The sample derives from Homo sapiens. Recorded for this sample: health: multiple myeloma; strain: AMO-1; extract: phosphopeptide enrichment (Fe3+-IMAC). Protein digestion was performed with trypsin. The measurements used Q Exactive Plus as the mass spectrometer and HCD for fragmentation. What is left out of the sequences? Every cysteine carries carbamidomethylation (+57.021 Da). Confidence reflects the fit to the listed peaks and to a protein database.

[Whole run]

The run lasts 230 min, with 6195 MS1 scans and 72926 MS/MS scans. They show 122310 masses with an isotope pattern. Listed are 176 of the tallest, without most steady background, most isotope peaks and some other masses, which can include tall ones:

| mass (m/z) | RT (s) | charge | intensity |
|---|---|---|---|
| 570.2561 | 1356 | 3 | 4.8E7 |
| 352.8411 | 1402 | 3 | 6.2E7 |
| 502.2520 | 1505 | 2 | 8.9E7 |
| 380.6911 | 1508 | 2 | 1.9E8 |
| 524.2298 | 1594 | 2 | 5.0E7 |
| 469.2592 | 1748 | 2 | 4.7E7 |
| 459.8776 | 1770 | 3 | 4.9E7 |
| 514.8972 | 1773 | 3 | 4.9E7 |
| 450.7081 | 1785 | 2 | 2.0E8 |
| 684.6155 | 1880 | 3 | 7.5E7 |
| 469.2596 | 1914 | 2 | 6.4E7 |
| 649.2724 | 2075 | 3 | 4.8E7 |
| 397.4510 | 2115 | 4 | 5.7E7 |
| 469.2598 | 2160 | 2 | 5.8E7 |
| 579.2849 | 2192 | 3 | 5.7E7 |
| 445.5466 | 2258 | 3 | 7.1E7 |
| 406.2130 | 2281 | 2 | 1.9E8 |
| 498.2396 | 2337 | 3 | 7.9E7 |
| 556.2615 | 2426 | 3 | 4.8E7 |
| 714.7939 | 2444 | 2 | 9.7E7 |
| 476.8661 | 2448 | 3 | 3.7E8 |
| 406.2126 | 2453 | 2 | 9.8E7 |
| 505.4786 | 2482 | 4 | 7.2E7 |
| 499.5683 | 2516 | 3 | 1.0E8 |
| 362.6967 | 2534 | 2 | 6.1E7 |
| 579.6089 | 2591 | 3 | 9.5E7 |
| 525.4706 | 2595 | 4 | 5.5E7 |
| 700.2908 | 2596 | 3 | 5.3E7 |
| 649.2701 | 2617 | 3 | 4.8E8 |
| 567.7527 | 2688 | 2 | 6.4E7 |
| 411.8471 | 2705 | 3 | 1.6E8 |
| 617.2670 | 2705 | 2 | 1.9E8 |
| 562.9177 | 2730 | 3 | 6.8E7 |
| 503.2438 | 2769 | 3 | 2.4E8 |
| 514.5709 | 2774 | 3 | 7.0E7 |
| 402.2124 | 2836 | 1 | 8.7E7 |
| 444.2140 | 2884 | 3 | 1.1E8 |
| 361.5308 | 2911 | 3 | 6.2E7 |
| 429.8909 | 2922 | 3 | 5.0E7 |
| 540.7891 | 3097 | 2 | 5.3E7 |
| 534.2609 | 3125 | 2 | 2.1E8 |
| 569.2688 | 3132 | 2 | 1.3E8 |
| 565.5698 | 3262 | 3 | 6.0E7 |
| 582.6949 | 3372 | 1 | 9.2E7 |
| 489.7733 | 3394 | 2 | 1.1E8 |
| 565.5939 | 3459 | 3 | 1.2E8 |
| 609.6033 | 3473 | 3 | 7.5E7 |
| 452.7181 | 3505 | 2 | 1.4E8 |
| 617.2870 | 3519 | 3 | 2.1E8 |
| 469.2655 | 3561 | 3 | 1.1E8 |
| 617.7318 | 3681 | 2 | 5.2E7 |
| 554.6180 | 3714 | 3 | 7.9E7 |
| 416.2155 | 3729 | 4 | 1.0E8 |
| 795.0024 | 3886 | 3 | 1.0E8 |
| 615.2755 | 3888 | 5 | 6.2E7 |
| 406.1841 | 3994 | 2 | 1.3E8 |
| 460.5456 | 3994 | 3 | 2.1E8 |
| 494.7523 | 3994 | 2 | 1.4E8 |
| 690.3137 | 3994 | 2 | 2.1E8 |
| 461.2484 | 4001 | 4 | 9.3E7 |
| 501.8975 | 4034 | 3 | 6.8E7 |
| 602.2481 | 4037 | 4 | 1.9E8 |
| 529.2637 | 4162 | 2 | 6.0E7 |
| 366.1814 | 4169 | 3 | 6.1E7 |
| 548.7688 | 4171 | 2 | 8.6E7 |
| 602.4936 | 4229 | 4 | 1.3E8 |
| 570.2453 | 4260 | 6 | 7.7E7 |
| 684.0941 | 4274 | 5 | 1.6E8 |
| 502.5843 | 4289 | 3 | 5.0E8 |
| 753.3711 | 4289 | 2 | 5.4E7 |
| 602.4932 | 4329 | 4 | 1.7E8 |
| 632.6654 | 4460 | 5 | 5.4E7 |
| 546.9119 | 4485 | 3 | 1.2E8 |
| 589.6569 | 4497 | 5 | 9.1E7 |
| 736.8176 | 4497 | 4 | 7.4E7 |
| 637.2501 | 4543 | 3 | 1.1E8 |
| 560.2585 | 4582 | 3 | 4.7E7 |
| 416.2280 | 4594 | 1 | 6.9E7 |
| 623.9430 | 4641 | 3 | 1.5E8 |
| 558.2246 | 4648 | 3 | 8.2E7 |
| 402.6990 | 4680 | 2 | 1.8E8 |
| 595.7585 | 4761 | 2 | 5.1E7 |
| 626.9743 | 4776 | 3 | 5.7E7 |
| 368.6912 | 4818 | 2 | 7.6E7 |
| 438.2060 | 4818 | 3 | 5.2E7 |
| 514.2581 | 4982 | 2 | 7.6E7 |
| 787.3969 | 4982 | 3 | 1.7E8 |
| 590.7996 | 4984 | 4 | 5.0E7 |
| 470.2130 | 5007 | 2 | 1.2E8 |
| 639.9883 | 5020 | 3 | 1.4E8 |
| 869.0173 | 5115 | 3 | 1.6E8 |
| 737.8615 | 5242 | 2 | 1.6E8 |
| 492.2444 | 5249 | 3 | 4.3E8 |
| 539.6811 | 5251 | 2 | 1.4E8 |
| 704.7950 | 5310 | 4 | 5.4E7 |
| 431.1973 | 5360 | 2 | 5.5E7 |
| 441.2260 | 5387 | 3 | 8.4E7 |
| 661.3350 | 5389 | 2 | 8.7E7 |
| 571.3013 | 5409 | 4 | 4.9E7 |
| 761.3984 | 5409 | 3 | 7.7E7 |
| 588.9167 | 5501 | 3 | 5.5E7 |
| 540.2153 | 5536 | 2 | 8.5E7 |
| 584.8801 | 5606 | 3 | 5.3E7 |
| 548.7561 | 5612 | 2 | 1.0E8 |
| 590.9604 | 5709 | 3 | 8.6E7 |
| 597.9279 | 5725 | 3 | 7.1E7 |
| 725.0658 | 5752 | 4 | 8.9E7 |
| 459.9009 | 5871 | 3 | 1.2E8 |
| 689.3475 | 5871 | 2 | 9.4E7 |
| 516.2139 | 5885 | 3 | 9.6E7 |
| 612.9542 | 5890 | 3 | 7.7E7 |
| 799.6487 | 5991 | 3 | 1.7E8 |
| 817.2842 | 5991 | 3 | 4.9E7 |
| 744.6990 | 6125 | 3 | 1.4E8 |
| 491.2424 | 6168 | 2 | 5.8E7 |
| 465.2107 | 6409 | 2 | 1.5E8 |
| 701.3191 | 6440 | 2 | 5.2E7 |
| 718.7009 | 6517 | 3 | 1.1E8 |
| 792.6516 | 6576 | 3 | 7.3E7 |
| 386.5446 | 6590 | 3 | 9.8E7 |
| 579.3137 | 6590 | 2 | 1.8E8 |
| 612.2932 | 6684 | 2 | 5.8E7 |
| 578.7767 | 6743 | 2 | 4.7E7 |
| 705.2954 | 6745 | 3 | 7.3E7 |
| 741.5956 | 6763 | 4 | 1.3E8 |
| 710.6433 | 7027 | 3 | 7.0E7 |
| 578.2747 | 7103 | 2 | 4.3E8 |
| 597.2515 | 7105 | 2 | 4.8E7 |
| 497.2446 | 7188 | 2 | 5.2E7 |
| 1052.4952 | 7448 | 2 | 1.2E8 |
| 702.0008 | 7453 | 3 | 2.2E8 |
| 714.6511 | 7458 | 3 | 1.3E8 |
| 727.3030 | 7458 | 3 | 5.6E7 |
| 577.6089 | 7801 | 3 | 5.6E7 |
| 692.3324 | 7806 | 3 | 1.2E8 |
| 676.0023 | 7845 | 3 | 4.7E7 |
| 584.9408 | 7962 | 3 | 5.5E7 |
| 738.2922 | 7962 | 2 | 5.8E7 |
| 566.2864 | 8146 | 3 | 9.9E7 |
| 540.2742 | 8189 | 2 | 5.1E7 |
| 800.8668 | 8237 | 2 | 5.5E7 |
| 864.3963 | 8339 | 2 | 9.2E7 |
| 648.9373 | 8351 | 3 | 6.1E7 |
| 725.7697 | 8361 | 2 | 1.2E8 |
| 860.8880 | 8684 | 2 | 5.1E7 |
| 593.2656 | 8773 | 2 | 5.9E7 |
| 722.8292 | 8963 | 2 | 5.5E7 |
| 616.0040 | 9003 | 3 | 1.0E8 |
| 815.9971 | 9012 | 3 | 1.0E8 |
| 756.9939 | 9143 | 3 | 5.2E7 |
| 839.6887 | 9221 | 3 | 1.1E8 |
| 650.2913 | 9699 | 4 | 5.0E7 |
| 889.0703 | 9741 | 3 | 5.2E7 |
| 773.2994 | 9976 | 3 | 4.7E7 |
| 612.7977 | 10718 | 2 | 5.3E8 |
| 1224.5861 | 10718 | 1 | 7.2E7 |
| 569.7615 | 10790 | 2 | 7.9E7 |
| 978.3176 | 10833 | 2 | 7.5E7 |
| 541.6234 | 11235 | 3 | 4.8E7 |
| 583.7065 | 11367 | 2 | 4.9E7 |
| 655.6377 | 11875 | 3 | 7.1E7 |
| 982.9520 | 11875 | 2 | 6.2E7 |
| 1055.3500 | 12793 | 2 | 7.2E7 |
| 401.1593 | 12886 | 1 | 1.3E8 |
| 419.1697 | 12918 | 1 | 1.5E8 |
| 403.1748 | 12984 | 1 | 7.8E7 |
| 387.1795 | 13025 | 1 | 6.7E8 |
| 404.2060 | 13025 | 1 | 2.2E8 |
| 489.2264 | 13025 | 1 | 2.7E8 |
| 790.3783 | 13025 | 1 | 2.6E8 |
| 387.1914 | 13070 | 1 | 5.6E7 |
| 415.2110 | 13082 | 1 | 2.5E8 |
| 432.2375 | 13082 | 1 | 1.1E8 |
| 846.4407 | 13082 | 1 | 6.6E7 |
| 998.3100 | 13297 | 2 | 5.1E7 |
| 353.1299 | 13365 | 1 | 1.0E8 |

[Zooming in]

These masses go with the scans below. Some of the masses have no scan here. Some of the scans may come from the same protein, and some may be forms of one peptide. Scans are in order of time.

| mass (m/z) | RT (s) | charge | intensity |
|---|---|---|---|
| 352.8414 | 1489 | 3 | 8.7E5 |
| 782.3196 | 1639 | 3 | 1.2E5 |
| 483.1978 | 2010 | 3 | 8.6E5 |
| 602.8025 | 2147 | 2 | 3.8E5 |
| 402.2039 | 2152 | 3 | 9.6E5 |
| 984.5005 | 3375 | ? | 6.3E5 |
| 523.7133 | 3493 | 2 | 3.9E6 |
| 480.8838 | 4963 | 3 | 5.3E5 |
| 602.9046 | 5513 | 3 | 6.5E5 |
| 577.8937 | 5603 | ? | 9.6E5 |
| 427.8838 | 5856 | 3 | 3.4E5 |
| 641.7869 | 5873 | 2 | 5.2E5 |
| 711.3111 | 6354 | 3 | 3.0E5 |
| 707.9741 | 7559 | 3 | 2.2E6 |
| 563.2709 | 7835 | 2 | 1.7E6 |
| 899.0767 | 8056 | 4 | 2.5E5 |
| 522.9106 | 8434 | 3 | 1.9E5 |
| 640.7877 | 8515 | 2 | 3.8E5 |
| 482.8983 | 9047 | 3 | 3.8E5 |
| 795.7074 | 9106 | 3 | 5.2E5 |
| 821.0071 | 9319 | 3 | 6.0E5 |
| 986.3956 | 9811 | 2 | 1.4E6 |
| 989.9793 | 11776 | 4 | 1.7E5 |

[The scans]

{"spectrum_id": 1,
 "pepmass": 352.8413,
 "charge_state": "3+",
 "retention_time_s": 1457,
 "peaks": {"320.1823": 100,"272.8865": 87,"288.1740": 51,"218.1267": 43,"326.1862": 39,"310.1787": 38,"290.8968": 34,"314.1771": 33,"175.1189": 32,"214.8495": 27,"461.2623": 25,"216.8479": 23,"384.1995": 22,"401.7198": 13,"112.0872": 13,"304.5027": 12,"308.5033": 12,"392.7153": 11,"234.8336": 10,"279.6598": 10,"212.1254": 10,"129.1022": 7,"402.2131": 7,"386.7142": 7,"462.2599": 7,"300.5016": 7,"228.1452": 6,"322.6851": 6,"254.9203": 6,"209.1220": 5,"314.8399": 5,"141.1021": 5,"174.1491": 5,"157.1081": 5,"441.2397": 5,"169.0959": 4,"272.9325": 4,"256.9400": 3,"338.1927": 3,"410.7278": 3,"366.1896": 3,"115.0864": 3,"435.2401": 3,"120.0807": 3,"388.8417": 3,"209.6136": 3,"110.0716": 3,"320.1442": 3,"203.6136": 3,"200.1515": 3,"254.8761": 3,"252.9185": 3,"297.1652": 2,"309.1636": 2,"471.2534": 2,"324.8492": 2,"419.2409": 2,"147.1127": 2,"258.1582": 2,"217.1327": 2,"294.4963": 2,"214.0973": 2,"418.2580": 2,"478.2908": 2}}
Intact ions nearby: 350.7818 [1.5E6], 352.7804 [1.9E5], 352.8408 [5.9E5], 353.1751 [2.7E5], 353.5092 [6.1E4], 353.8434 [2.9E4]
Likeliest peptide: RASS[Phospho]PFRR (probable) or RAS[Phospho]SPFRR (unlikely)
Ions assigned (first sequence):
mz,ion
112.0872,immonium R-NH3
120.0807,immonium F
157.1081,y1-H2O
175.1189,y1
200.1515,a2
228.1452,b2
279.6598,y4-NH3++
288.1740,y4++
297.1652,b3-H2O
320.1823,p-H3PO4+++
322.6851,y5-H3PO4++
384.1995,b4-H3PO4
392.7153,b7-H3PO4++
401.7198,y7-H3PO4++
461.2623,y3-NH3
478.2908,y3

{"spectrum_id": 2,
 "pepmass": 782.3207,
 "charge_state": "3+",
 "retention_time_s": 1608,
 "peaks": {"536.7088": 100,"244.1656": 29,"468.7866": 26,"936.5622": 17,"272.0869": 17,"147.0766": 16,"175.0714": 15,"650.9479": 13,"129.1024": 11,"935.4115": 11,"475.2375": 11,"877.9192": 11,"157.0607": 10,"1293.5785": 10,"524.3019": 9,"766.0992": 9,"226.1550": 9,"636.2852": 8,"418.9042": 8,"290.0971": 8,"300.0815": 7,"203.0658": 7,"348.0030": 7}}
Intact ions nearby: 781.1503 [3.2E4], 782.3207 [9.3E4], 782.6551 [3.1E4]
Likeliest peptide: SSDSDS[Phospho]DSSSEDEPPKNQKPK isolated at M+1 (unlikely) or SSDSDSDSSS[Phospho]EDEPPKNQKPK isolated at M+1 (unlikely) or SSDSDSDSS[Phospho]SEDEPPKNQKPK isolated at M+1 (unlikely) or SSDSDSDS[Phospho]SSEDEPPKNQKPK isolated at M+1 (unlikely)
Ions assigned (first sequence):
mz,ion
129.1024,y1-H2O
147.0766,a2
157.0607,b2-H2O
175.0714,b2
203.0658,internal SD
226.1550,y2-H2O
244.1656,y2
272.0869,b3-H2O
290.0971,b3
468.7866,y8++
524.3019,y9-H2O++
877.9192,y16-H3PO4++
936.5622,y8

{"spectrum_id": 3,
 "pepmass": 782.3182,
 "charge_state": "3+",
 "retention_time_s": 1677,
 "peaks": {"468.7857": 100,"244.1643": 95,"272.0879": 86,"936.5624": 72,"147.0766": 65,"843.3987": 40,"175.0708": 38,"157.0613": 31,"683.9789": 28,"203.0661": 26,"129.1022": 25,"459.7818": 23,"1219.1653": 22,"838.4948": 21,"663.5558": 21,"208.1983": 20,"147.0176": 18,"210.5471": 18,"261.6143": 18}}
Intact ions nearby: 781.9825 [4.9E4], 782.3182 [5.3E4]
Likeliest peptide: SSDSDS[Phospho]DSSSEDEPPKNQKPK isolated at M+1 (unlikely) or SS[Phospho]DSDSDSSSEDEPPKNQKPK isolated at M+1 (unlikely) or SSDS[Phospho]DSDSSSEDEPPKNQKPK isolated at M+1 (unlikely) or SSDSDSDSSS[Phospho]EDEPPKNQKPK isolated at M+1 (unlikely)
Ions assigned (first sequence):
mz,ion
129.1022,y1-H2O
147.0766,a2
157.0613,b2-H2O
175.0708,b2
203.0661,internal SD
244.1643,y2
272.0879,b3-H2O
468.7857,y8++
843.3987,y15++
936.5624,y8

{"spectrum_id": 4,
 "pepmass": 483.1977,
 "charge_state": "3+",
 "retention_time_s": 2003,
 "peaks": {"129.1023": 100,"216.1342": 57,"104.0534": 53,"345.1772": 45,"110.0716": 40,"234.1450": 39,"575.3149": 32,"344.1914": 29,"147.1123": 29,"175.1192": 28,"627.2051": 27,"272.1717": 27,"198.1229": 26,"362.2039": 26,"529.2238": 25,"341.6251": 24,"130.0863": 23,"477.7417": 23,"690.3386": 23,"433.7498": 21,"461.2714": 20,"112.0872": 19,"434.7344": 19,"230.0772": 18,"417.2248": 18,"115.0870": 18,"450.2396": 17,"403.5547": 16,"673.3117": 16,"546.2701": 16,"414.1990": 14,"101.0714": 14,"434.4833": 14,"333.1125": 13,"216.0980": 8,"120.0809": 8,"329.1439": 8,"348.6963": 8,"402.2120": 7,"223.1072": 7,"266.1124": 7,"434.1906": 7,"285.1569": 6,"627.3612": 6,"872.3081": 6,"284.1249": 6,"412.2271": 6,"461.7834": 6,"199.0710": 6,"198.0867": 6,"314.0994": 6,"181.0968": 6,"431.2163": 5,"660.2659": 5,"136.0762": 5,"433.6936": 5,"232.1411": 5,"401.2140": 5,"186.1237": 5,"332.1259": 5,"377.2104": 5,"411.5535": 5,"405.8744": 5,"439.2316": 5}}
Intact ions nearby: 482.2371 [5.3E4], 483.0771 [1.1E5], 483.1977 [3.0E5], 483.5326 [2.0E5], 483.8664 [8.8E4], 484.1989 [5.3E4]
Likeliest peptide: S[Phospho]KSEDMDNVQSK (likely) or SKS[Phospho]EDMDNVQSK (unlikely)
Ions assigned (first sequence):
mz,ion
101.0714,immonium Q
104.0534,immonium M
129.1023,y1-H2O
130.0863,y1-NH3
147.1123,y1
198.0867,internal QS-H2O
198.1229,b2-H3PO4
216.0980,internal QS
216.1342,y2-H2O
230.0772,internal DN
234.1450,y2
285.1569,b3-H3PO4
314.0994,b5++
329.1439,internal DNV
344.1914,y3-H2O
345.1772,y3-NH3
362.2039,y3
414.1990,b4-H3PO4
461.2714,y4
529.2238,b5-H3PO4
575.3149,y5
627.2051,b5
660.2659,b6-H3PO4
673.3117,y6-NH3
690.3386,y6

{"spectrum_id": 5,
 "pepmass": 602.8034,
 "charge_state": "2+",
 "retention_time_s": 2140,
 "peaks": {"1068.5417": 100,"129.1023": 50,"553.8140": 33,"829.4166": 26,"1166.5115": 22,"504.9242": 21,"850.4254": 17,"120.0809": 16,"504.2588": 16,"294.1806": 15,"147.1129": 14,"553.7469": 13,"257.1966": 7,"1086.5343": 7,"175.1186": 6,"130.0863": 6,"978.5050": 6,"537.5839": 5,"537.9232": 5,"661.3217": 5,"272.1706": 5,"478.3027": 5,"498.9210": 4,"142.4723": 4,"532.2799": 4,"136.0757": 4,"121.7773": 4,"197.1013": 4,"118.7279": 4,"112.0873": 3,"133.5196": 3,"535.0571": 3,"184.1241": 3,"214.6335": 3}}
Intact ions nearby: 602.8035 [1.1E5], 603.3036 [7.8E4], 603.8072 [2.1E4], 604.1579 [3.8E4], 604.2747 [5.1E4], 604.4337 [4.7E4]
Likeliest peptide: KKS[Phospho]SSEALFK (unlikely) or KKSS[Phospho]SEALFK (unlikely) or KKSSS[Phospho]EALFK (unlikely)
Ions assigned (first sequence):
mz,ion
120.0809,immonium F
129.1023,y1-H2O
130.0863,y1-NH3
147.1129,y1
257.1966,b2
294.1806,y2
478.3027,y4
553.8140,p-H3PO4++
850.4254,y8-H3PO4

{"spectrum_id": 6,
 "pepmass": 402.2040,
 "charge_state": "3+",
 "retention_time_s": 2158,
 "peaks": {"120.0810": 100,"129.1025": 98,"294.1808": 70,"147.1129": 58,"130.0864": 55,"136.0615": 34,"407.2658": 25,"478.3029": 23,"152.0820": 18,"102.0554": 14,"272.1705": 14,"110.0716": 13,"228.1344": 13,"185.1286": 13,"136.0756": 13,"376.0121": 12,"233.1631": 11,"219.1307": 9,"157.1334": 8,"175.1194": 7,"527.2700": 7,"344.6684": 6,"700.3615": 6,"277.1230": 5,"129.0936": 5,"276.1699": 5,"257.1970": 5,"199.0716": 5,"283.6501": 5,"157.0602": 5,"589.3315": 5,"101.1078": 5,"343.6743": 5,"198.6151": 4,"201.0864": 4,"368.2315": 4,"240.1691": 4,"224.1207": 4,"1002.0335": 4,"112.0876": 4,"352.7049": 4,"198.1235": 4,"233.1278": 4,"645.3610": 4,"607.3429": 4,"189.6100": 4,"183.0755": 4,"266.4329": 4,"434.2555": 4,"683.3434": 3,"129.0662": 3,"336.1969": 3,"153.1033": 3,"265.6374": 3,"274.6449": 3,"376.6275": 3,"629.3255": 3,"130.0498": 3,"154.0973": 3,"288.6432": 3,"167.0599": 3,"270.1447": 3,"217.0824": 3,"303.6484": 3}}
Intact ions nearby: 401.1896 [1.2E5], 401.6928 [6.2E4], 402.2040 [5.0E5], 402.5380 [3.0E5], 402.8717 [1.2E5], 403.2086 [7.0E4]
Likeliest peptide: KKS[Phospho]SSEALFK (possible) or KKSS[Phospho]SEALFK (unlikely) or KKSSS[Phospho]EALFK (unlikely)
Ions assigned (first sequence):
mz,ion
101.1078,a1
102.0554,immonium E
120.0810,immonium F
129.1025,b2++
130.0864,y1-NH3
147.1129,y1
157.1334,internal AL-CO
183.0755,internal EA-H2O
185.1286,internal AL
199.0716,internal SE-H2O
201.0864,internal EA
217.0824,internal SE
240.1691,b2-NH3
257.1970,b2
276.1699,y2-H2O
294.1808,y2
407.2658,y3
478.3029,y4
589.3315,y5-H2O
607.3429,y5
629.3255,b6-H3PO4
700.3615,b7-H3PO4

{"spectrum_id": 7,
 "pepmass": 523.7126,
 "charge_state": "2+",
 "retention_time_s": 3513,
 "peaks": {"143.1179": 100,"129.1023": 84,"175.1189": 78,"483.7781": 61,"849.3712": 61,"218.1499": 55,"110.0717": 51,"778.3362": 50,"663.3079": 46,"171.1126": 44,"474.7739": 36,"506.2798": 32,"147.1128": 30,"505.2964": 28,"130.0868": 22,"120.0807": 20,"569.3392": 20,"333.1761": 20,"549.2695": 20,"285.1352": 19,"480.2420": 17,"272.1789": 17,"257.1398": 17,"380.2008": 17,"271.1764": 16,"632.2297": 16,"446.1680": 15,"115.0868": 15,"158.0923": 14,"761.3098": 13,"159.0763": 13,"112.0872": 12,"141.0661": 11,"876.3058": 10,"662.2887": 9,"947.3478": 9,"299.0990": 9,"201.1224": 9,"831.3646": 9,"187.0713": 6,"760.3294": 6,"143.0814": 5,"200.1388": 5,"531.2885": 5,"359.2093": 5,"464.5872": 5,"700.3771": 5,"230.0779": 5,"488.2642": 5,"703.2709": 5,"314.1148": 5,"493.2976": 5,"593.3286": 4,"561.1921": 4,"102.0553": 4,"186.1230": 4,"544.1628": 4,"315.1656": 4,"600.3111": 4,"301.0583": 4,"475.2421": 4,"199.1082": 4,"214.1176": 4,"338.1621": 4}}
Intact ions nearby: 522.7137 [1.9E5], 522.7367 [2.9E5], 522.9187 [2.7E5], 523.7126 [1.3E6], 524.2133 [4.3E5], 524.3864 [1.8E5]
Likeliest peptide: VADNS[Phospho]FDAK (confident)
Ions assigned:
mz,ion
120.0807,immonium F
129.1023,y1-H2O
130.0868,y1-NH3
143.1179,a2
147.1128,y1
159.0763,internal AD-CO
171.1126,b2
187.0713,internal AD
200.1388,y2-H2O
201.1224,y2-NH3
218.1499,y2
230.0779,internal DN
315.1656,y3-H2O
333.1761,y3
480.2420,y4
549.2695,y5-H3PO4
663.3079,y6-H3PO4
778.3362,y7-H3PO4
849.3712,y8-H3PO4
876.3058,y7
947.3478,y8

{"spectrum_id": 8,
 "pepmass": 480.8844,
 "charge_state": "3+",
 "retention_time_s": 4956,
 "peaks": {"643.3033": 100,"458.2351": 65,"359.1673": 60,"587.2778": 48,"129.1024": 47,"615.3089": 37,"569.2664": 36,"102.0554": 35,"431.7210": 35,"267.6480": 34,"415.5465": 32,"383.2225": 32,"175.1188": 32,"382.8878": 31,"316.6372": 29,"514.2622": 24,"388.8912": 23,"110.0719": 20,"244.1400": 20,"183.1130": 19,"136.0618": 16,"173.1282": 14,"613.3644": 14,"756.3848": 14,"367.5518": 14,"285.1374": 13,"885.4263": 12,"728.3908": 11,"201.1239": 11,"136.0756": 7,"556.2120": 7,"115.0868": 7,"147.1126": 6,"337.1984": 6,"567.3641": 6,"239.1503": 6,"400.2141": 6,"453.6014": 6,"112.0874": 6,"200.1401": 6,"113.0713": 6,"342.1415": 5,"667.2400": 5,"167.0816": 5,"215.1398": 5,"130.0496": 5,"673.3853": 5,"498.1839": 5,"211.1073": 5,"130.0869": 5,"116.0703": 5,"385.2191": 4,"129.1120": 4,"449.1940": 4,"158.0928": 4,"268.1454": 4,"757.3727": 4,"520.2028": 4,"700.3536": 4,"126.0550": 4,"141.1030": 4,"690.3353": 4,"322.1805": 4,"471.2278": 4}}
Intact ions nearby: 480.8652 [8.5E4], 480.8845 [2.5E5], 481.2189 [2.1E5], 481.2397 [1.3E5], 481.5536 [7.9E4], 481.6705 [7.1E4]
Likeliest peptide: VREEEIEVDS[Phospho]R (confident)
Ions assigned:
mz,ion
102.0554,immonium E
112.0874,immonium R-NH3
129.1120,immonium R
158.0928,y1-NH3
175.1188,y1
239.1503,b2-NH3
244.1400,y2-H3PO4
359.1673,y3-H3PO4
385.2191,b3
458.2351,y4-H3PO4
514.2622,b4
520.2028,y8-NH3++
556.2120,y4
587.2778,y5-H3PO4
615.3089,a5
643.3033,b5
667.2400,y5-H2O
728.3908,a6
756.3848,b6
885.4263,b7

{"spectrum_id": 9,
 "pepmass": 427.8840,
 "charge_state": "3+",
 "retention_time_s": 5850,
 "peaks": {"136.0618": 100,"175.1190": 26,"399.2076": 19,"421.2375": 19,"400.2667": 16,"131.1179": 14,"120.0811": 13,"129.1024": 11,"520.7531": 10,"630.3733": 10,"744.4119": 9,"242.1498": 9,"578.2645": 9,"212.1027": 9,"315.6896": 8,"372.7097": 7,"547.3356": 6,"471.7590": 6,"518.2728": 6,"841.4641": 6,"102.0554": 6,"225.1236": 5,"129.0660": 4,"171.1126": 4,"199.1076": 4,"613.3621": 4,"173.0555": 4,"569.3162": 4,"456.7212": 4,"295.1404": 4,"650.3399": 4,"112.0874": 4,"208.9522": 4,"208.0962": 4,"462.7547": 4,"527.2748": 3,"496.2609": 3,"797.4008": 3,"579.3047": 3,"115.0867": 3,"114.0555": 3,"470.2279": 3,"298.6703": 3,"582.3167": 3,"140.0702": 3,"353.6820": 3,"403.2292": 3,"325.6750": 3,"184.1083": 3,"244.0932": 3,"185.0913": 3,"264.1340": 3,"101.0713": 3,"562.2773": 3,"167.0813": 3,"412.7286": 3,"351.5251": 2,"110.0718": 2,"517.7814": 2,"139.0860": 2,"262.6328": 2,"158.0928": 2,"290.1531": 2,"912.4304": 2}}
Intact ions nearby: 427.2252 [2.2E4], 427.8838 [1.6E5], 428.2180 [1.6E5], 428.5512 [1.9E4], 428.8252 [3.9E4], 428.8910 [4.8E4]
Likeliest peptide: LQTPNT[Phospho]FPKR (confident)
Ions assigned:
mz,ion
101.0713,immonium Q
112.0874,immonium R-NH3
120.0811,immonium F
158.0928,y1-NH3
175.1190,y1
225.1236,b2-NH3
242.1498,b2
315.6896,y5-H3PO4++
372.7097,y6-H3PO4++
400.2667,y3
421.2375,y7-H3PO4++
470.2279,y7++
471.7590,y8-H3PO4++
520.7531,y8++
547.3356,y4
630.3733,y5-H3PO4
744.4119,y6-H3PO4
841.4641,y7-H3PO4

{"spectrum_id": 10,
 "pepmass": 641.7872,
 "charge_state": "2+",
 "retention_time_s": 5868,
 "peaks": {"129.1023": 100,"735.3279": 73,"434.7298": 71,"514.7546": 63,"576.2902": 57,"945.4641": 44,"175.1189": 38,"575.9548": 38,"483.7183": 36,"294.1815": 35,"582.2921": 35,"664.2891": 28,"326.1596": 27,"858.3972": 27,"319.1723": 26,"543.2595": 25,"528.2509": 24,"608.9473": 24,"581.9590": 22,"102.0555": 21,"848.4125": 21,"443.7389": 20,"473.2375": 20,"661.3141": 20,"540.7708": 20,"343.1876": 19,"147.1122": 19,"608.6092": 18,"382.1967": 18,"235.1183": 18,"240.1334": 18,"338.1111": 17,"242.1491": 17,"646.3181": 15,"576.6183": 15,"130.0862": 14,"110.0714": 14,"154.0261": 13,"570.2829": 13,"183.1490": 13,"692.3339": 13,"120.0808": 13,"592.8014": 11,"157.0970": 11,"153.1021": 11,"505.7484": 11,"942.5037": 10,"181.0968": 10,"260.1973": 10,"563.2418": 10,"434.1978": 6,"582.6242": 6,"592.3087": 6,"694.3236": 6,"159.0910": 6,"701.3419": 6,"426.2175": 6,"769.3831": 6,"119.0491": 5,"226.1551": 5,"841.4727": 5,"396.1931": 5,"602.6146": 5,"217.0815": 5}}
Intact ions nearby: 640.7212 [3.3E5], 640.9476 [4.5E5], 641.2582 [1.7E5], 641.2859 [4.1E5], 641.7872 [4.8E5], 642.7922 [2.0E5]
Likeliest peptide: VGT[Phospho]PLATEDSGR (confident)
Ions assigned:
mz,ion
102.0555,immonium E
129.1023,a2
157.0970,b2
175.1189,y1
240.1334,b3-H3PO4
319.1723,y3
338.1111,b3
434.1978,y4
473.2375,y9++
514.7546,y10-H3PO4++
543.2595,y11-H3PO4++
563.2418,y5
592.8014,p-H3PO4++
664.2891,y6
735.3279,y7
848.4125,y8
945.4641,y9

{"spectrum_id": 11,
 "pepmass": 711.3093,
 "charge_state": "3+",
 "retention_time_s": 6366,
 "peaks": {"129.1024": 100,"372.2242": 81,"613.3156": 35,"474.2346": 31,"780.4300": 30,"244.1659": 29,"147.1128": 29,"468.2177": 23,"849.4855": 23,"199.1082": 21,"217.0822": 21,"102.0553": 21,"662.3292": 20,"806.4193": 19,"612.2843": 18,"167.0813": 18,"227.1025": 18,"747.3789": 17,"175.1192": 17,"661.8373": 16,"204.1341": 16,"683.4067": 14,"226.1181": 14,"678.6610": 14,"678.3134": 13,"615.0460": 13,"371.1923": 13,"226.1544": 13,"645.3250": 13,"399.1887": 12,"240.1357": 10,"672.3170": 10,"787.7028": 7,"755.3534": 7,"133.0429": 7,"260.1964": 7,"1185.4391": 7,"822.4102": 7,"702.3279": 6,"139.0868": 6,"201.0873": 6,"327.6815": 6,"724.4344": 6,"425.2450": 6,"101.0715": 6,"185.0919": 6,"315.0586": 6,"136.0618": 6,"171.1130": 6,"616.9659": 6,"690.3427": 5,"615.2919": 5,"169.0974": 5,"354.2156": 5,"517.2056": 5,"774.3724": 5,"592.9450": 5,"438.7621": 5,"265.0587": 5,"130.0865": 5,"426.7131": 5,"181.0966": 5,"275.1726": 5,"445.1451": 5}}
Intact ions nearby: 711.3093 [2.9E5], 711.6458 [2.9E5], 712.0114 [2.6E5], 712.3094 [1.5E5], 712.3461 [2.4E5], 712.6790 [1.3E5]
Likeliest peptide: KVSSSS[Phospho]PQSGCPS[Phospho]PTIPAGK (possible) or KVSSSSPQS[Phospho]GCPS[Phospho]PTIPAGK (unlikely) or KVSSS[Phospho]SPQSGCPS[Phospho]PTIPAGK (unlikely) or KVSS[Phospho]SSPQSGCPS[Phospho]PTIPAGK (unlikely)
Ions assigned (first sequence):
mz,ion
101.0715,immonium Q
129.1024,y1-H2O
130.0865,y1-NH3
133.0429,immonium C(cam)
147.1128,y1
204.1341,y2
226.1181,internal PAG
275.1726,y3
354.2156,y4-H2O
372.2242,y4
425.2450,y9-H3PO4++
474.2346,y9++
678.6610,p-H3PO4+++
683.4067,y7
849.4855,y9-H3PO4

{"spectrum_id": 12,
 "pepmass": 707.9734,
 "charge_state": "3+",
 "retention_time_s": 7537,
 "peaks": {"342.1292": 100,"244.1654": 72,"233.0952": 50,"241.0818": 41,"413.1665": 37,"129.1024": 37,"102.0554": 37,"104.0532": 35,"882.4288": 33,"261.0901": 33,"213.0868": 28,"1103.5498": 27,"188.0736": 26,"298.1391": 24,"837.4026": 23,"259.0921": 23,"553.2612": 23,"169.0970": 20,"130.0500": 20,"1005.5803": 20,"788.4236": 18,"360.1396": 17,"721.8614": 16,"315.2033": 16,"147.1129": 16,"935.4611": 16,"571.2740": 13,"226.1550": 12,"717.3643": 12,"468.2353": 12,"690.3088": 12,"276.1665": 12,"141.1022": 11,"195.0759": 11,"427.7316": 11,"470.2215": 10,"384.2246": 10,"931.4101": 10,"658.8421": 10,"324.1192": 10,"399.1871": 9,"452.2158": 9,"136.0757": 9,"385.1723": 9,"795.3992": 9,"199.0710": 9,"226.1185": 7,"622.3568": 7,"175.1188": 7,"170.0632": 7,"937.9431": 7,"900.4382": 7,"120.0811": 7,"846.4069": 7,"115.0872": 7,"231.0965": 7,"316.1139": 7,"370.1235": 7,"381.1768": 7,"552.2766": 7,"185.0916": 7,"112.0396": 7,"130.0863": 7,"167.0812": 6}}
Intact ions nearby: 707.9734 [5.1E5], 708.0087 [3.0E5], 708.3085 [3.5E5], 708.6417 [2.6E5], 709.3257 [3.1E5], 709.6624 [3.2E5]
Likeliest peptide: MESSFGS[Phospho]PSKQESSESLPK (possible) or MESSFGSPSKQES[Phospho]SESLPK (unlikely) or MESSFGSPSKQESS[Phospho]ESLPK (unlikely) or MESSFGSPSKQESSES[Phospho]LPK (unlikely)
Ions assigned (first sequence):
mz,ion
102.0554,immonium E
104.0532,immonium M
120.0811,immonium F
129.1024,y1-H2O
130.0863,y1-NH3
147.1129,y1
226.1550,y2-H2O
233.0952,a2
244.1654,y2
261.0901,b2
658.8421,y12++
721.8614,y14-H3PO4++
795.3992,y15-H3PO4++
882.4288,y17-H3PO4++
931.4101,y17++

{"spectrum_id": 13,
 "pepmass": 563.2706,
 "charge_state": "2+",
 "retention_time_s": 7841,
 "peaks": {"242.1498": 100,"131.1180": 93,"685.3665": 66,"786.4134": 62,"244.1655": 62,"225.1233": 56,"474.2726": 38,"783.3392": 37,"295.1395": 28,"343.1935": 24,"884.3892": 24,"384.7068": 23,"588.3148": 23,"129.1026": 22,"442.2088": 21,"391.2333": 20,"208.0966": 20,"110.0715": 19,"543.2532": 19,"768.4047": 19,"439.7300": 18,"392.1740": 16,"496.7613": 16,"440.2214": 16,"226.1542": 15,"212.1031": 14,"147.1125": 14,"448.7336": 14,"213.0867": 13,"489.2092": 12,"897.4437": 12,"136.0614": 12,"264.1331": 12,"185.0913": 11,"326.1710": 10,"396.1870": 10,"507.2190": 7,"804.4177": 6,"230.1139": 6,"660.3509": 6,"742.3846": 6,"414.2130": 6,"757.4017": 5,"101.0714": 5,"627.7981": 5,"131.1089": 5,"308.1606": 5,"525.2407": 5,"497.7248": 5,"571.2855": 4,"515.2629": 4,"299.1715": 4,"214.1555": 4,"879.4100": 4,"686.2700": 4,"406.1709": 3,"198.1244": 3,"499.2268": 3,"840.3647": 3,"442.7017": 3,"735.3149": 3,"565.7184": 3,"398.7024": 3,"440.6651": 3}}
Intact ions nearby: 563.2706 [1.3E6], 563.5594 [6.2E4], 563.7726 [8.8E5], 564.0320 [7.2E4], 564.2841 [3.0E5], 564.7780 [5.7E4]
Against scan 9, the neutral mass is about 156.10 Da lighter. Recurring here: that scan's b2. Moved by the same mass, divided by the ion's charge: scan 9's y3 to 244.1655 (y2 here), y4 to 391.2333 (y3 here), y7++ to 392.1740 (y6++ here), y8++ to 442.7017 (y7++ here).
Likeliest peptide: LQTPNT[Phospho]FPK (confident)
Ions assigned:
mz,ion
101.0714,immonium Q
129.1026,y1-H2O
147.1125,y1
212.1031,internal PN
214.1555,a2
225.1233,b2-NH3
226.1542,y2-H2O
230.1139,internal QT
242.1498,b2
244.1655,y2
326.1710,b3-NH3
343.1935,b3
391.2333,y3
392.1740,y6++
442.7017,y7++
474.2726,y4-H3PO4
497.7248,y8-H2O++
588.3148,y5-H3PO4
685.3665,y6-H3PO4
735.3149,b6
783.3392,y6
786.4134,y7-H3PO4
884.3892,y7

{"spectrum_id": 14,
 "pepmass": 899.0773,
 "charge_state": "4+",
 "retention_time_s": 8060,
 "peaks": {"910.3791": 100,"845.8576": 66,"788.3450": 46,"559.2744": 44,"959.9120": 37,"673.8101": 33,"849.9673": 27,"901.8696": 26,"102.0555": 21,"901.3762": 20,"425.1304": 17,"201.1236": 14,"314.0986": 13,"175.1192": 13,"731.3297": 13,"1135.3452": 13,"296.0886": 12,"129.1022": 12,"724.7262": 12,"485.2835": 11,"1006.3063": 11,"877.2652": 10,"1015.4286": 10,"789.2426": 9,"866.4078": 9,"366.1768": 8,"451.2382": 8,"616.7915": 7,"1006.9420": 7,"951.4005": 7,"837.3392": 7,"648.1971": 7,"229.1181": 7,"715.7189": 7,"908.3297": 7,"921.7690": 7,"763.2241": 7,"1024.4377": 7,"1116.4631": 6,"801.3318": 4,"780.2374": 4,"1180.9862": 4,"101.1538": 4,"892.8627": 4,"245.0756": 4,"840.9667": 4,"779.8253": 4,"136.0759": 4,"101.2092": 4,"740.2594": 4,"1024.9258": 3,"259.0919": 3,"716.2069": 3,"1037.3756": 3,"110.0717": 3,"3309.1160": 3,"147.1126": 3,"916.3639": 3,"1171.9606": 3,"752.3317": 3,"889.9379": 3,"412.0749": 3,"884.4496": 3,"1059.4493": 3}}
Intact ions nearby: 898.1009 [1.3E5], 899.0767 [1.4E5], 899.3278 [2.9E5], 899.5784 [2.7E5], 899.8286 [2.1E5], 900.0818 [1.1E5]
Likeliest peptide: DLHS[Phospho]DDNEEES[Phospho]DEVEDNDNDSEMERPVNR (confident)
Ions assigned:
mz,ion
102.0555,immonium E
110.0717,immonium H
175.1192,y1
201.1236,a2
229.1181,b2
245.0756,internal DE
259.0919,internal EE
366.1768,b3
412.0749,internal ES[Phospho]D
451.2382,y7++
485.2835,y4
559.2744,y9++
616.7915,y10++
648.1971,b5
673.8101,y11++
716.2069,b11++
724.7262,b12-H3PO4++
731.3297,y12++
763.2241,b6
779.8253,y13-NH3++
788.3450,y13++
789.2426,b13-H3PO4++
837.3392,y14-NH3++
845.8576,y14++
877.2652,b7
884.4496,y7-NH3
901.3762,y15-H2O++
901.8696,y15-NH3++
908.3297,b8-H3PO4
910.3791,y15++
951.4005,y16-NH3++
959.9120,y16++
1006.3063,b8
1015.4286,y17-H2O++
1024.4377,y17++
1037.3756,b9-H3PO4
1116.4631,y19-H3PO4++
1135.3452,b9
1180.9862,y20-H3PO4++

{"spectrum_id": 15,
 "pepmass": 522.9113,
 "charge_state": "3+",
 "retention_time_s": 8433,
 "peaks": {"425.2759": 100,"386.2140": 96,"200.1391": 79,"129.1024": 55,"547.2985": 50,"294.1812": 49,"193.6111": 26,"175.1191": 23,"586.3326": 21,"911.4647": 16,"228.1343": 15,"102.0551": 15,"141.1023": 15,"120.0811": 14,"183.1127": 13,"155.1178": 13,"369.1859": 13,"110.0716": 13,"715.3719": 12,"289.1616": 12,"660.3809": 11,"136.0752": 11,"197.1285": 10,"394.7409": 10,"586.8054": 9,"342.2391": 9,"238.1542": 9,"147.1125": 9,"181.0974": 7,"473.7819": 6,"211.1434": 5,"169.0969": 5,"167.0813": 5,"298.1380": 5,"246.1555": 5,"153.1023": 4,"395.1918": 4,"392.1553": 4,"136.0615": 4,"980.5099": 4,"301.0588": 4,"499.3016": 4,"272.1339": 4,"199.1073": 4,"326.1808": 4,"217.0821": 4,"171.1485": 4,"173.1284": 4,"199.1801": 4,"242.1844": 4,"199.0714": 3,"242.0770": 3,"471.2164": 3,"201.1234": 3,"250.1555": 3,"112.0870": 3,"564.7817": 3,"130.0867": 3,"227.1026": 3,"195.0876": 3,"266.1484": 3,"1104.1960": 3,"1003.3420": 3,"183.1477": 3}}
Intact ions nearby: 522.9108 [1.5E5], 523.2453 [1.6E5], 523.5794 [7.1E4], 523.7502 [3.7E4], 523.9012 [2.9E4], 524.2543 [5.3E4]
Likeliest peptide: NISSS[Phospho]PSVESLPGGR (possible) or NISSSPS[Phospho]VESLPGGR (unlikely) or NISS[Phospho]SPSVESLPGGR (unlikely)
Ions assigned (first sequence):
mz,ion
102.0551,immonium E
112.0870,immonium R-NH3
175.1191,y1
193.6111,y4++
200.1391,a2
228.1343,b2
250.1555,y5++
272.1339,y3-NH3
289.1616,y3
298.1380,b3-NH3
369.1859,y4-NH3
386.2140,y4
471.2164,b5-H3PO4
499.3016,y5
586.3326,y6
715.3719,y7
980.5099,y10-H2O

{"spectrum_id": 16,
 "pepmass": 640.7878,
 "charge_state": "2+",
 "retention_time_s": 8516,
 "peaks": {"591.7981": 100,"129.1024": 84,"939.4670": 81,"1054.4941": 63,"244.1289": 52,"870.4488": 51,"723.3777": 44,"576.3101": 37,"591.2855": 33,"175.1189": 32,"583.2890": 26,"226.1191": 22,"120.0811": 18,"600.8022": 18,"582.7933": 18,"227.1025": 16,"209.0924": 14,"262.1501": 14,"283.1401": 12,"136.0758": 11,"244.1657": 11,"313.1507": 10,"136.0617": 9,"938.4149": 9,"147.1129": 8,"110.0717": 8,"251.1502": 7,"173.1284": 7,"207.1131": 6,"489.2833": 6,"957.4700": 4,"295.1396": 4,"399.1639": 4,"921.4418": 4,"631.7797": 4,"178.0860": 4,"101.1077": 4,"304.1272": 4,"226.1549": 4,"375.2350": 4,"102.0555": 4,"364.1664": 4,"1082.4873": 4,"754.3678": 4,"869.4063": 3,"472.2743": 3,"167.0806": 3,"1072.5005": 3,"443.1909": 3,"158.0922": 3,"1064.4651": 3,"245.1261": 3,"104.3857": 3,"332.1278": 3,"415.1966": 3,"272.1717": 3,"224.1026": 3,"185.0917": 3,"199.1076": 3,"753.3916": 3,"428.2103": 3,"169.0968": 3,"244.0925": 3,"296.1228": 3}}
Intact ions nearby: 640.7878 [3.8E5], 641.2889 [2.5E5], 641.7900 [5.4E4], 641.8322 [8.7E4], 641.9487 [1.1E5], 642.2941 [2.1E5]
Likeliest peptide: KDS[Phospho]FFSNISR (confident)
Ions assigned:
mz,ion
101.1077,a1
120.0811,immonium F
158.0922,y1-NH3
175.1189,y1
226.1191,b2-H2O
227.1025,b2-NH3
244.1289,b2
245.1261,y2-NH3
262.1501,y2
313.1507,b3-H3PO4
375.2350,y3
576.3101,y5
591.7981,p-H3PO4++
631.7797,p-H2O++
723.3777,y6
870.4488,y7
921.4418,b8-H3PO4
939.4670,y8-H3PO4
1054.4941,y9-H3PO4

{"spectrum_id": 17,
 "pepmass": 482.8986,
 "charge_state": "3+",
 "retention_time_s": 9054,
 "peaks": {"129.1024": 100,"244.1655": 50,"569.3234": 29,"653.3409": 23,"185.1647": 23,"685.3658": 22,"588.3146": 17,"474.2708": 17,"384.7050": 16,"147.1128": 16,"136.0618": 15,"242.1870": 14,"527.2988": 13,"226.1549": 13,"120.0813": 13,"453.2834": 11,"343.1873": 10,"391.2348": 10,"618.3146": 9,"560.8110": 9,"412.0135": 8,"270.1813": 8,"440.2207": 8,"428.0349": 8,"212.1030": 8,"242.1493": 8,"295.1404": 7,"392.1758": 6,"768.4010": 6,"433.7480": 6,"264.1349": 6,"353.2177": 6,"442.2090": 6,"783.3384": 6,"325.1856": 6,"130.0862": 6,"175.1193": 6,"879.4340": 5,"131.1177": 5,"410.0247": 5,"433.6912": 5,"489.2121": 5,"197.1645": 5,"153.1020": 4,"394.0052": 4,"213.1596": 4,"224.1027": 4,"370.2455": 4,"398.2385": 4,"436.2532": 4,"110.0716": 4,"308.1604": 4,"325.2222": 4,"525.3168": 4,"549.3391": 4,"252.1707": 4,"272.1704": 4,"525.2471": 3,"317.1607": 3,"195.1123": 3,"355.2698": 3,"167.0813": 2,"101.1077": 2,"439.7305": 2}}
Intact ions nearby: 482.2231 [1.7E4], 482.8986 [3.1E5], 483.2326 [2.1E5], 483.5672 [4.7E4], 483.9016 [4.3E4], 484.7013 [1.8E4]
Against scan 13, this peptide measures about 321.15 Da heavier. Recurring here: scan 13's y1, y2, y3, y6 and y6++.
Likeliest peptide: IKLQT[Phospho]PNT[Phospho]FPK (confident)
Ions assigned:
mz,ion
101.1077,immonium K
120.0813,immonium F
129.1024,y1-H2O
130.0862,y1-NH3
147.1128,y1
226.1549,y2-H2O
242.1870,b2
244.1655,y2
343.1873,y6-H3PO4++
355.2698,b3
370.2455,internal KLQ
391.2348,y3
392.1758,y6++
433.6912,y7-H3PO4++
474.2708,y4-H3PO4
588.3146,y5-H3PO4
618.3146,y10-H3PO4++
685.3658,y6-H3PO4
783.3384,y6

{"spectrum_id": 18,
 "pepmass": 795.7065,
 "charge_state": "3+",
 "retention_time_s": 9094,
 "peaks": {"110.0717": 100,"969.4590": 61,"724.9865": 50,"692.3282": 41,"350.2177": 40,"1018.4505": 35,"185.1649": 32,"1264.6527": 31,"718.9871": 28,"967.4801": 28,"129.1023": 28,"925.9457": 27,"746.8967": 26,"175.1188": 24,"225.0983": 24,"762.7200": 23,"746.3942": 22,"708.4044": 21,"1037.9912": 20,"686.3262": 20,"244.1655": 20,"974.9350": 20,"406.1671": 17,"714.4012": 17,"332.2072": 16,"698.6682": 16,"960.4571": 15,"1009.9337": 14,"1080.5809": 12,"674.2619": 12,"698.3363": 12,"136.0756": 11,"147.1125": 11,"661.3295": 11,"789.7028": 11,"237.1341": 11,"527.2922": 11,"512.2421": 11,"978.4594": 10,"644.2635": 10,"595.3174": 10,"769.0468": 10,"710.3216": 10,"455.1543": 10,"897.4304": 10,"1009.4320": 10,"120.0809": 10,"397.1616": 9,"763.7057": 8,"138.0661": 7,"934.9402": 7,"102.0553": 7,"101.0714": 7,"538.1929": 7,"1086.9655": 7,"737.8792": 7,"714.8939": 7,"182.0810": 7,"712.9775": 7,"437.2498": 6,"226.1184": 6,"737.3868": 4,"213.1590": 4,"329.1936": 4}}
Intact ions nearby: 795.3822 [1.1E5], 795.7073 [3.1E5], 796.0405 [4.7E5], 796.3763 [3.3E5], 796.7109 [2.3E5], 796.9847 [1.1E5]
Likeliest peptide: LVHSGSGCRS[Phospho]PSLGSDLTFATR (likely) or LVHSGS[Phospho]GCRSPSLGSDLTFATR (unlikely)
Ions assigned (first sequence):
mz,ion
110.0717,immonium H
120.0809,immonium F
175.1188,y1
185.1649,a2
213.1590,b2
225.0983,internal HS
237.1341,internal VH
329.1936,y3-H2O
332.2072,b3-H2O
350.2177,b3
437.2498,b4
512.2421,b10-H3PO4++
595.3174,y5
644.2635,b12-H2O++
708.4044,y6
724.9865,y20+++
789.7028,p-H2O+++
897.4304,b18-H3PO4++
925.9457,y18-H3PO4++
967.4801,y9
969.4590,y19-H3PO4++
974.9350,y18++
1009.4320,y19-H2O++
1009.9337,y19-NH3++
1018.4505,y19++
1037.9912,y20-H3PO4++
1080.5809,y10
1086.9655,y20++
1264.6527,y12

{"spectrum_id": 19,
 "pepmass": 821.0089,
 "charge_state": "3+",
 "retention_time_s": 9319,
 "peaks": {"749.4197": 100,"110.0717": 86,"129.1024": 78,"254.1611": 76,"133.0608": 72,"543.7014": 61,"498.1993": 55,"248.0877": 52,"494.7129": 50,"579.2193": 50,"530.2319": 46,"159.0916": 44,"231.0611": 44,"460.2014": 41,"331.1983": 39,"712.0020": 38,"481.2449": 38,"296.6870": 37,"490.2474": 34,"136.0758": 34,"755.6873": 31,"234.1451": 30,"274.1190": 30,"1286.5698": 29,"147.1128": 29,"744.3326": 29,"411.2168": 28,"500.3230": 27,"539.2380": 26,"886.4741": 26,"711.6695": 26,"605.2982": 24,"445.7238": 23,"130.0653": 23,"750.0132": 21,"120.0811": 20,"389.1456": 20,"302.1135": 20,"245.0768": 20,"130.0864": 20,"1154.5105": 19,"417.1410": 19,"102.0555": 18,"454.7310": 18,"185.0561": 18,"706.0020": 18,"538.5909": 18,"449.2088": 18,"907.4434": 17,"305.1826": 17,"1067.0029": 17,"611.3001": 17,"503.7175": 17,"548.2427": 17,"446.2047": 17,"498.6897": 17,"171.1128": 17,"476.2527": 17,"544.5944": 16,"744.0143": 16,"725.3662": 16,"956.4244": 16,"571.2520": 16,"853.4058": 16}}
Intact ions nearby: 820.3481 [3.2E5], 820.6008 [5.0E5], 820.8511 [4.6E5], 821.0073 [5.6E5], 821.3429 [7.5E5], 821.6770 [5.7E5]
Likeliest peptide: RPRLS[Phospho]S[Phospho]CSAPTETHSLSWDN (likely) or RPRLS[Phospho]SCS[Phospho]APTETHSLSWDN (unlikely)
Ions assigned (first sequence):
mz,ion
102.0555,immonium E
110.0717,immonium H
133.0608,y1
159.0916,immonium W
231.0611,y2-NH3
248.0877,y2
254.1611,b2
296.6870,b5-H3PO4++
389.1456,internal SWD
417.1410,y3-NH3
460.2014,b7-H3PO4++
503.7175,b8-H3PO4++
539.2380,b9-H3PO4++
543.7014,b8-H2O++
579.2193,b9-H2O++
1286.5698,y11

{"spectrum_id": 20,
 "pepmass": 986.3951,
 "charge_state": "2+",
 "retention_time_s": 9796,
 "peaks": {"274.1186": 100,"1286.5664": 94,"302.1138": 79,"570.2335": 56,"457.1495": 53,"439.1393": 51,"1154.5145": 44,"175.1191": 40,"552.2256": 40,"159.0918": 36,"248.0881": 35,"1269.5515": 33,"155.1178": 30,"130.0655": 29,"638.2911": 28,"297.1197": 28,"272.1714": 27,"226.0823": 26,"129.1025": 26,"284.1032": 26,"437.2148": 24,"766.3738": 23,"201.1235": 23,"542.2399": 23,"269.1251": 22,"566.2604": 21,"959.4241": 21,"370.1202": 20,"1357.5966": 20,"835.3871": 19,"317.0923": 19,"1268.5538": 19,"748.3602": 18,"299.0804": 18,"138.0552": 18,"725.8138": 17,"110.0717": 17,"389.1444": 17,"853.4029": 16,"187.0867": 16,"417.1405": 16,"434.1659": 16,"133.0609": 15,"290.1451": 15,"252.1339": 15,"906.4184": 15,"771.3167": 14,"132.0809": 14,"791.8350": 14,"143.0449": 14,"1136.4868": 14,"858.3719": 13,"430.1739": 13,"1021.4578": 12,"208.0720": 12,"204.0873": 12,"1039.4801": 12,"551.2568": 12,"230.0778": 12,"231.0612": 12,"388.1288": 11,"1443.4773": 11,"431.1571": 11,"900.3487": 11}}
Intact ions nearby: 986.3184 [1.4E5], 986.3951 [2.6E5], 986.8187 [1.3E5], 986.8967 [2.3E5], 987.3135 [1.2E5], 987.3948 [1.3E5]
Likeliest peptide: LSS[Phospho]CSAPTETHSLSWDN (possible) or LSSCS[Phospho]APTETHSLSWDN (unlikely)
Ions assigned (first sequence):
mz,ion
110.0717,immonium H
133.0609,y1
159.0918,immonium W
201.1235,b2
230.0778,y2-H2O
231.0612,y2-NH3
248.0881,y2
389.1444,internal SWD
417.1405,y3-NH3
430.1739,b4-H3PO4
434.1659,y3
566.2604,internal PTETH
858.3719,y7
959.4241,y8
1268.5538,y11-H2O
1286.5664,y11
1357.5966,y12

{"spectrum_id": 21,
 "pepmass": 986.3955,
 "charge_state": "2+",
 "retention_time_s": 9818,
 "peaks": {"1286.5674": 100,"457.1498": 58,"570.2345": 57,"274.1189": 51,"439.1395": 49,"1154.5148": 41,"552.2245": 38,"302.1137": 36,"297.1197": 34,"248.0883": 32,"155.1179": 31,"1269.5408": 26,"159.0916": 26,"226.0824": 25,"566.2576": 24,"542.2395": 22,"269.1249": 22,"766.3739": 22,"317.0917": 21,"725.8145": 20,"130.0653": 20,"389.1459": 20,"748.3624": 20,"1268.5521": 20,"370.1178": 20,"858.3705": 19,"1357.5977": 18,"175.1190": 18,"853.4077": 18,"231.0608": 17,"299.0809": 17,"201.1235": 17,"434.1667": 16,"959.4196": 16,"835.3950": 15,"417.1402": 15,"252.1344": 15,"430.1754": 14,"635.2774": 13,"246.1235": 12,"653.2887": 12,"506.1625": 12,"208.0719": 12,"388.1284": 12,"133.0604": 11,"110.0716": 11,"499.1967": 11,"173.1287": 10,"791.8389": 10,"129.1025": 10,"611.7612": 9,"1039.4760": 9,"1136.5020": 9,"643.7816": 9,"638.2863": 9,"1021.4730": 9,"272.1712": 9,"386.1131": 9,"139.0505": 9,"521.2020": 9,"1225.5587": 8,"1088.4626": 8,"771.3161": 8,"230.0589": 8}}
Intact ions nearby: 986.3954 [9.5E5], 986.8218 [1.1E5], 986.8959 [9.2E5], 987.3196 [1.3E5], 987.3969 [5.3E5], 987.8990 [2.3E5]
Likeliest peptide: LSS[Phospho]CSAPTETHSLSWDN (likely) or LSSCS[Phospho]APTETHSLSWDN (unlikely) or LS[Phospho]SCSAPTETHSLSWDN (unlikely)
Ions assigned (first sequence):
mz,ion
110.0716,immonium H
133.0604,y1
159.0916,immonium W
173.1287,a2
201.1235,b2
231.0608,y2-NH3
248.0883,y2
389.1459,internal SWD
417.1402,y3-NH3
430.1754,b4-H3PO4
434.1667,y3
521.2020,y4
566.2576,internal PTETH
635.2774,y11-NH3++
643.7816,y11++
653.2887,internal PTETHS
858.3705,y7
959.4196,y8
1088.4626,y9
1268.5521,y11-H2O
1269.5408,y11-NH3
1286.5674,y11
1357.5977,y12

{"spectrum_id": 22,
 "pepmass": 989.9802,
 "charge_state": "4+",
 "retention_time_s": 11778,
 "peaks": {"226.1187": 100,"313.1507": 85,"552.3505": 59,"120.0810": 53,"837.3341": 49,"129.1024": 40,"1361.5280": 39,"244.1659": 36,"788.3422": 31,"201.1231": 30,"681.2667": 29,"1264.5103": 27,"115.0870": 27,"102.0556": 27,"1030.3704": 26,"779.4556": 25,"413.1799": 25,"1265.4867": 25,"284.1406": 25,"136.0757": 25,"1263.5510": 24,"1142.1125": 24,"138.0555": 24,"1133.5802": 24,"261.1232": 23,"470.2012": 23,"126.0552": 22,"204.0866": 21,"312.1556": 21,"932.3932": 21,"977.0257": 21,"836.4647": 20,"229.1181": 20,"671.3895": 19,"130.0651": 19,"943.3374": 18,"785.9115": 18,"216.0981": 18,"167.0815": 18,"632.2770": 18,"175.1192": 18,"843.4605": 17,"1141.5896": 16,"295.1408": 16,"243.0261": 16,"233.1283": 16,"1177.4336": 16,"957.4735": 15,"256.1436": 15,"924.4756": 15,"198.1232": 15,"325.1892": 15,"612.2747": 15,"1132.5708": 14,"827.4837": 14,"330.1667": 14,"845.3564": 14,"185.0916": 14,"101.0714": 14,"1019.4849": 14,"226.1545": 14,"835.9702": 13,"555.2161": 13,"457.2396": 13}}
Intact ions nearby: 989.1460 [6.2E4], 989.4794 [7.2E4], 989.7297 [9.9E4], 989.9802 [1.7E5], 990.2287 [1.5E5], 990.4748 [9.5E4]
Likeliest peptide: EVTPYIKKPSLVSDLPWEGAAPQSPSFSGSEDSGS[Phospho]PK isolated at M+2 (likely) or EVTPYIKKPSLVSDLPWEGAAPQSPSFSGSEDS[Phospho]GSPK isolated at M+2 (unlikely)
Ions assigned (first sequence):
mz,ion
101.0714,immonium Q
102.0556,a1
120.0810,immonium F
129.1024,y1-H2O
136.0757,immonium Y
201.1231,a2
226.1545,y2-H2O
229.1181,b2
244.1659,y2
295.1408,internal PQS-H2O
312.1556,b3-H2O
313.1507,internal PQS
330.1667,b3
413.1799,internal PWE
457.2396,y5-H3PO4
470.2012,internal PWEG
555.2161,y5
612.2747,internal PWEGAA
632.2770,y13-H3PO4++
681.2667,y13++
788.3422,y8-H3PO4
835.9702,b15++
836.4647,b15++ 13C
837.3341,y16++
845.3564,y9-H3PO4
932.3932,y10-H3PO4
943.3374,y9
1030.3704,y10
1141.5896,b21++
1177.4336,y11
1263.5510,y13-H3PO4
1361.5280,y13

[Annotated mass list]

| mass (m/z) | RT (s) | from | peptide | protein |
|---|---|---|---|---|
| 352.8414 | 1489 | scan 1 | RASS[Phospho]PFRR (site uncertain) | NOLC1 |
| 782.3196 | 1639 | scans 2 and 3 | SSDSDS[Phospho]DSSSEDEPPKNQKPK isolated at M+1 (site uncertain) | NOLC1 |
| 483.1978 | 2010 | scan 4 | S[Phospho]KSEDMDNVQSK (site uncertain) | ATF7IP |
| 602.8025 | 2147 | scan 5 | KKS[Phospho]SSEALFK (site uncertain) | MLLT3 |
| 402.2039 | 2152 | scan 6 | KKS[Phospho]SSEALFK (site uncertain) | MLLT3 |
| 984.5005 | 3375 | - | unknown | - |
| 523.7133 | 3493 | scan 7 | VADNS[Phospho]FDAK | NOLC1 |
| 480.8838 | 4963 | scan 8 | VREEEIEVDS[Phospho]R | NOLC1 |
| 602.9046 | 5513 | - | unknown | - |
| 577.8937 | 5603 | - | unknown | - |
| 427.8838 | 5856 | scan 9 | LQTPNT[Phospho]FPKR | NOLC1 |
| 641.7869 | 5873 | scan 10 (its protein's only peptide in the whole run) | VGT[Phospho]PLATEDSGR | KDM4B (rests on one peptide) |
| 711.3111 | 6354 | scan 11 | KVSSSS[Phospho]PQSGCPS[Phospho]PTIPAGK (only a guess) | ASXL2, if the peptide is right |
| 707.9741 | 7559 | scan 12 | MESSFGS[Phospho]PSKQESSESLPK (site uncertain) | ATF7IP |
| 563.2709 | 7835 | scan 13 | LQTPNT[Phospho]FPK | NOLC1 |
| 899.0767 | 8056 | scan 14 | DLHS[Phospho]DDNEEES[Phospho]DEVEDNDNDSEMERPVNR | MLLT3 |
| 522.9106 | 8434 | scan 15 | NISSS[Phospho]PSVESLPGGR (site uncertain) | TBC1D5 |
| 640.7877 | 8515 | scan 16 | KDS[Phospho]FFSNISR | TBC1D5 |
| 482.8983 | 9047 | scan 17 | IKLQT[Phospho]PNT[Phospho]FPK | NOLC1 |
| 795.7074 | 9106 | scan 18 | LVHSGSGCRS[Phospho]PSLGSDLTFATR (site uncertain) | SNTB2 |
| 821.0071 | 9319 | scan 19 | RPRLS[Phospho]S[Phospho]CSAPTETHSLSWDN (site uncertain) | CCR10 |
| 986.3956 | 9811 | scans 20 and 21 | LSS[Phospho]CSAPTETHSLSWDN (site uncertain) | CCR10 |
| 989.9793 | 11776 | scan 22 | EVTPYIKKPSLVSDLPWEGAAPQSPSFSGSEDSGS[Phospho]PK isolated at M+2 (site uncertain) | SNTB2 |

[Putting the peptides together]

- Scans 1, 2, 7, 8, 9, 13 and 17: 7 peptides of Nucleolar and coiled-body phosphoprotein 1 (NOLC1, Q14978). These scans cover residues 166-186, 603-614 and 620-647 of its 699 residues. Scan 3 may belong here too.
- Scans 4 and 12: 2 peptides of Activating transcription factor 7-interacting protein 1 (ATF7IP, Q6VMQ6). These scans cover residues 471-489 and 557-568 of its 1270 residues.
- Scans 5, 6 and 14: 2 peptides of Protein AF-9 (MLLT3, P42568). These scans cover residues 299-308 and 409-437 of its 568 residues.
- Scans 15 and 16: 2 peptides of TBC1 domain family member 5 (TBC1D5, Q92609). These scans cover residues 535-549 and 562-571 of its 795 residues.
- Scans 18 and 22: 2 peptides of Beta-2-syntrophin (SNTB2, Q13425). These scans cover residues 199-235 and 384-405 of its 540 residues.
- Scans 19, 20 and 21: 2 peptides of C-C chemokine receptor type 10 (CCR10, P46092). These scans cover residues 343-362 of its 362 residues.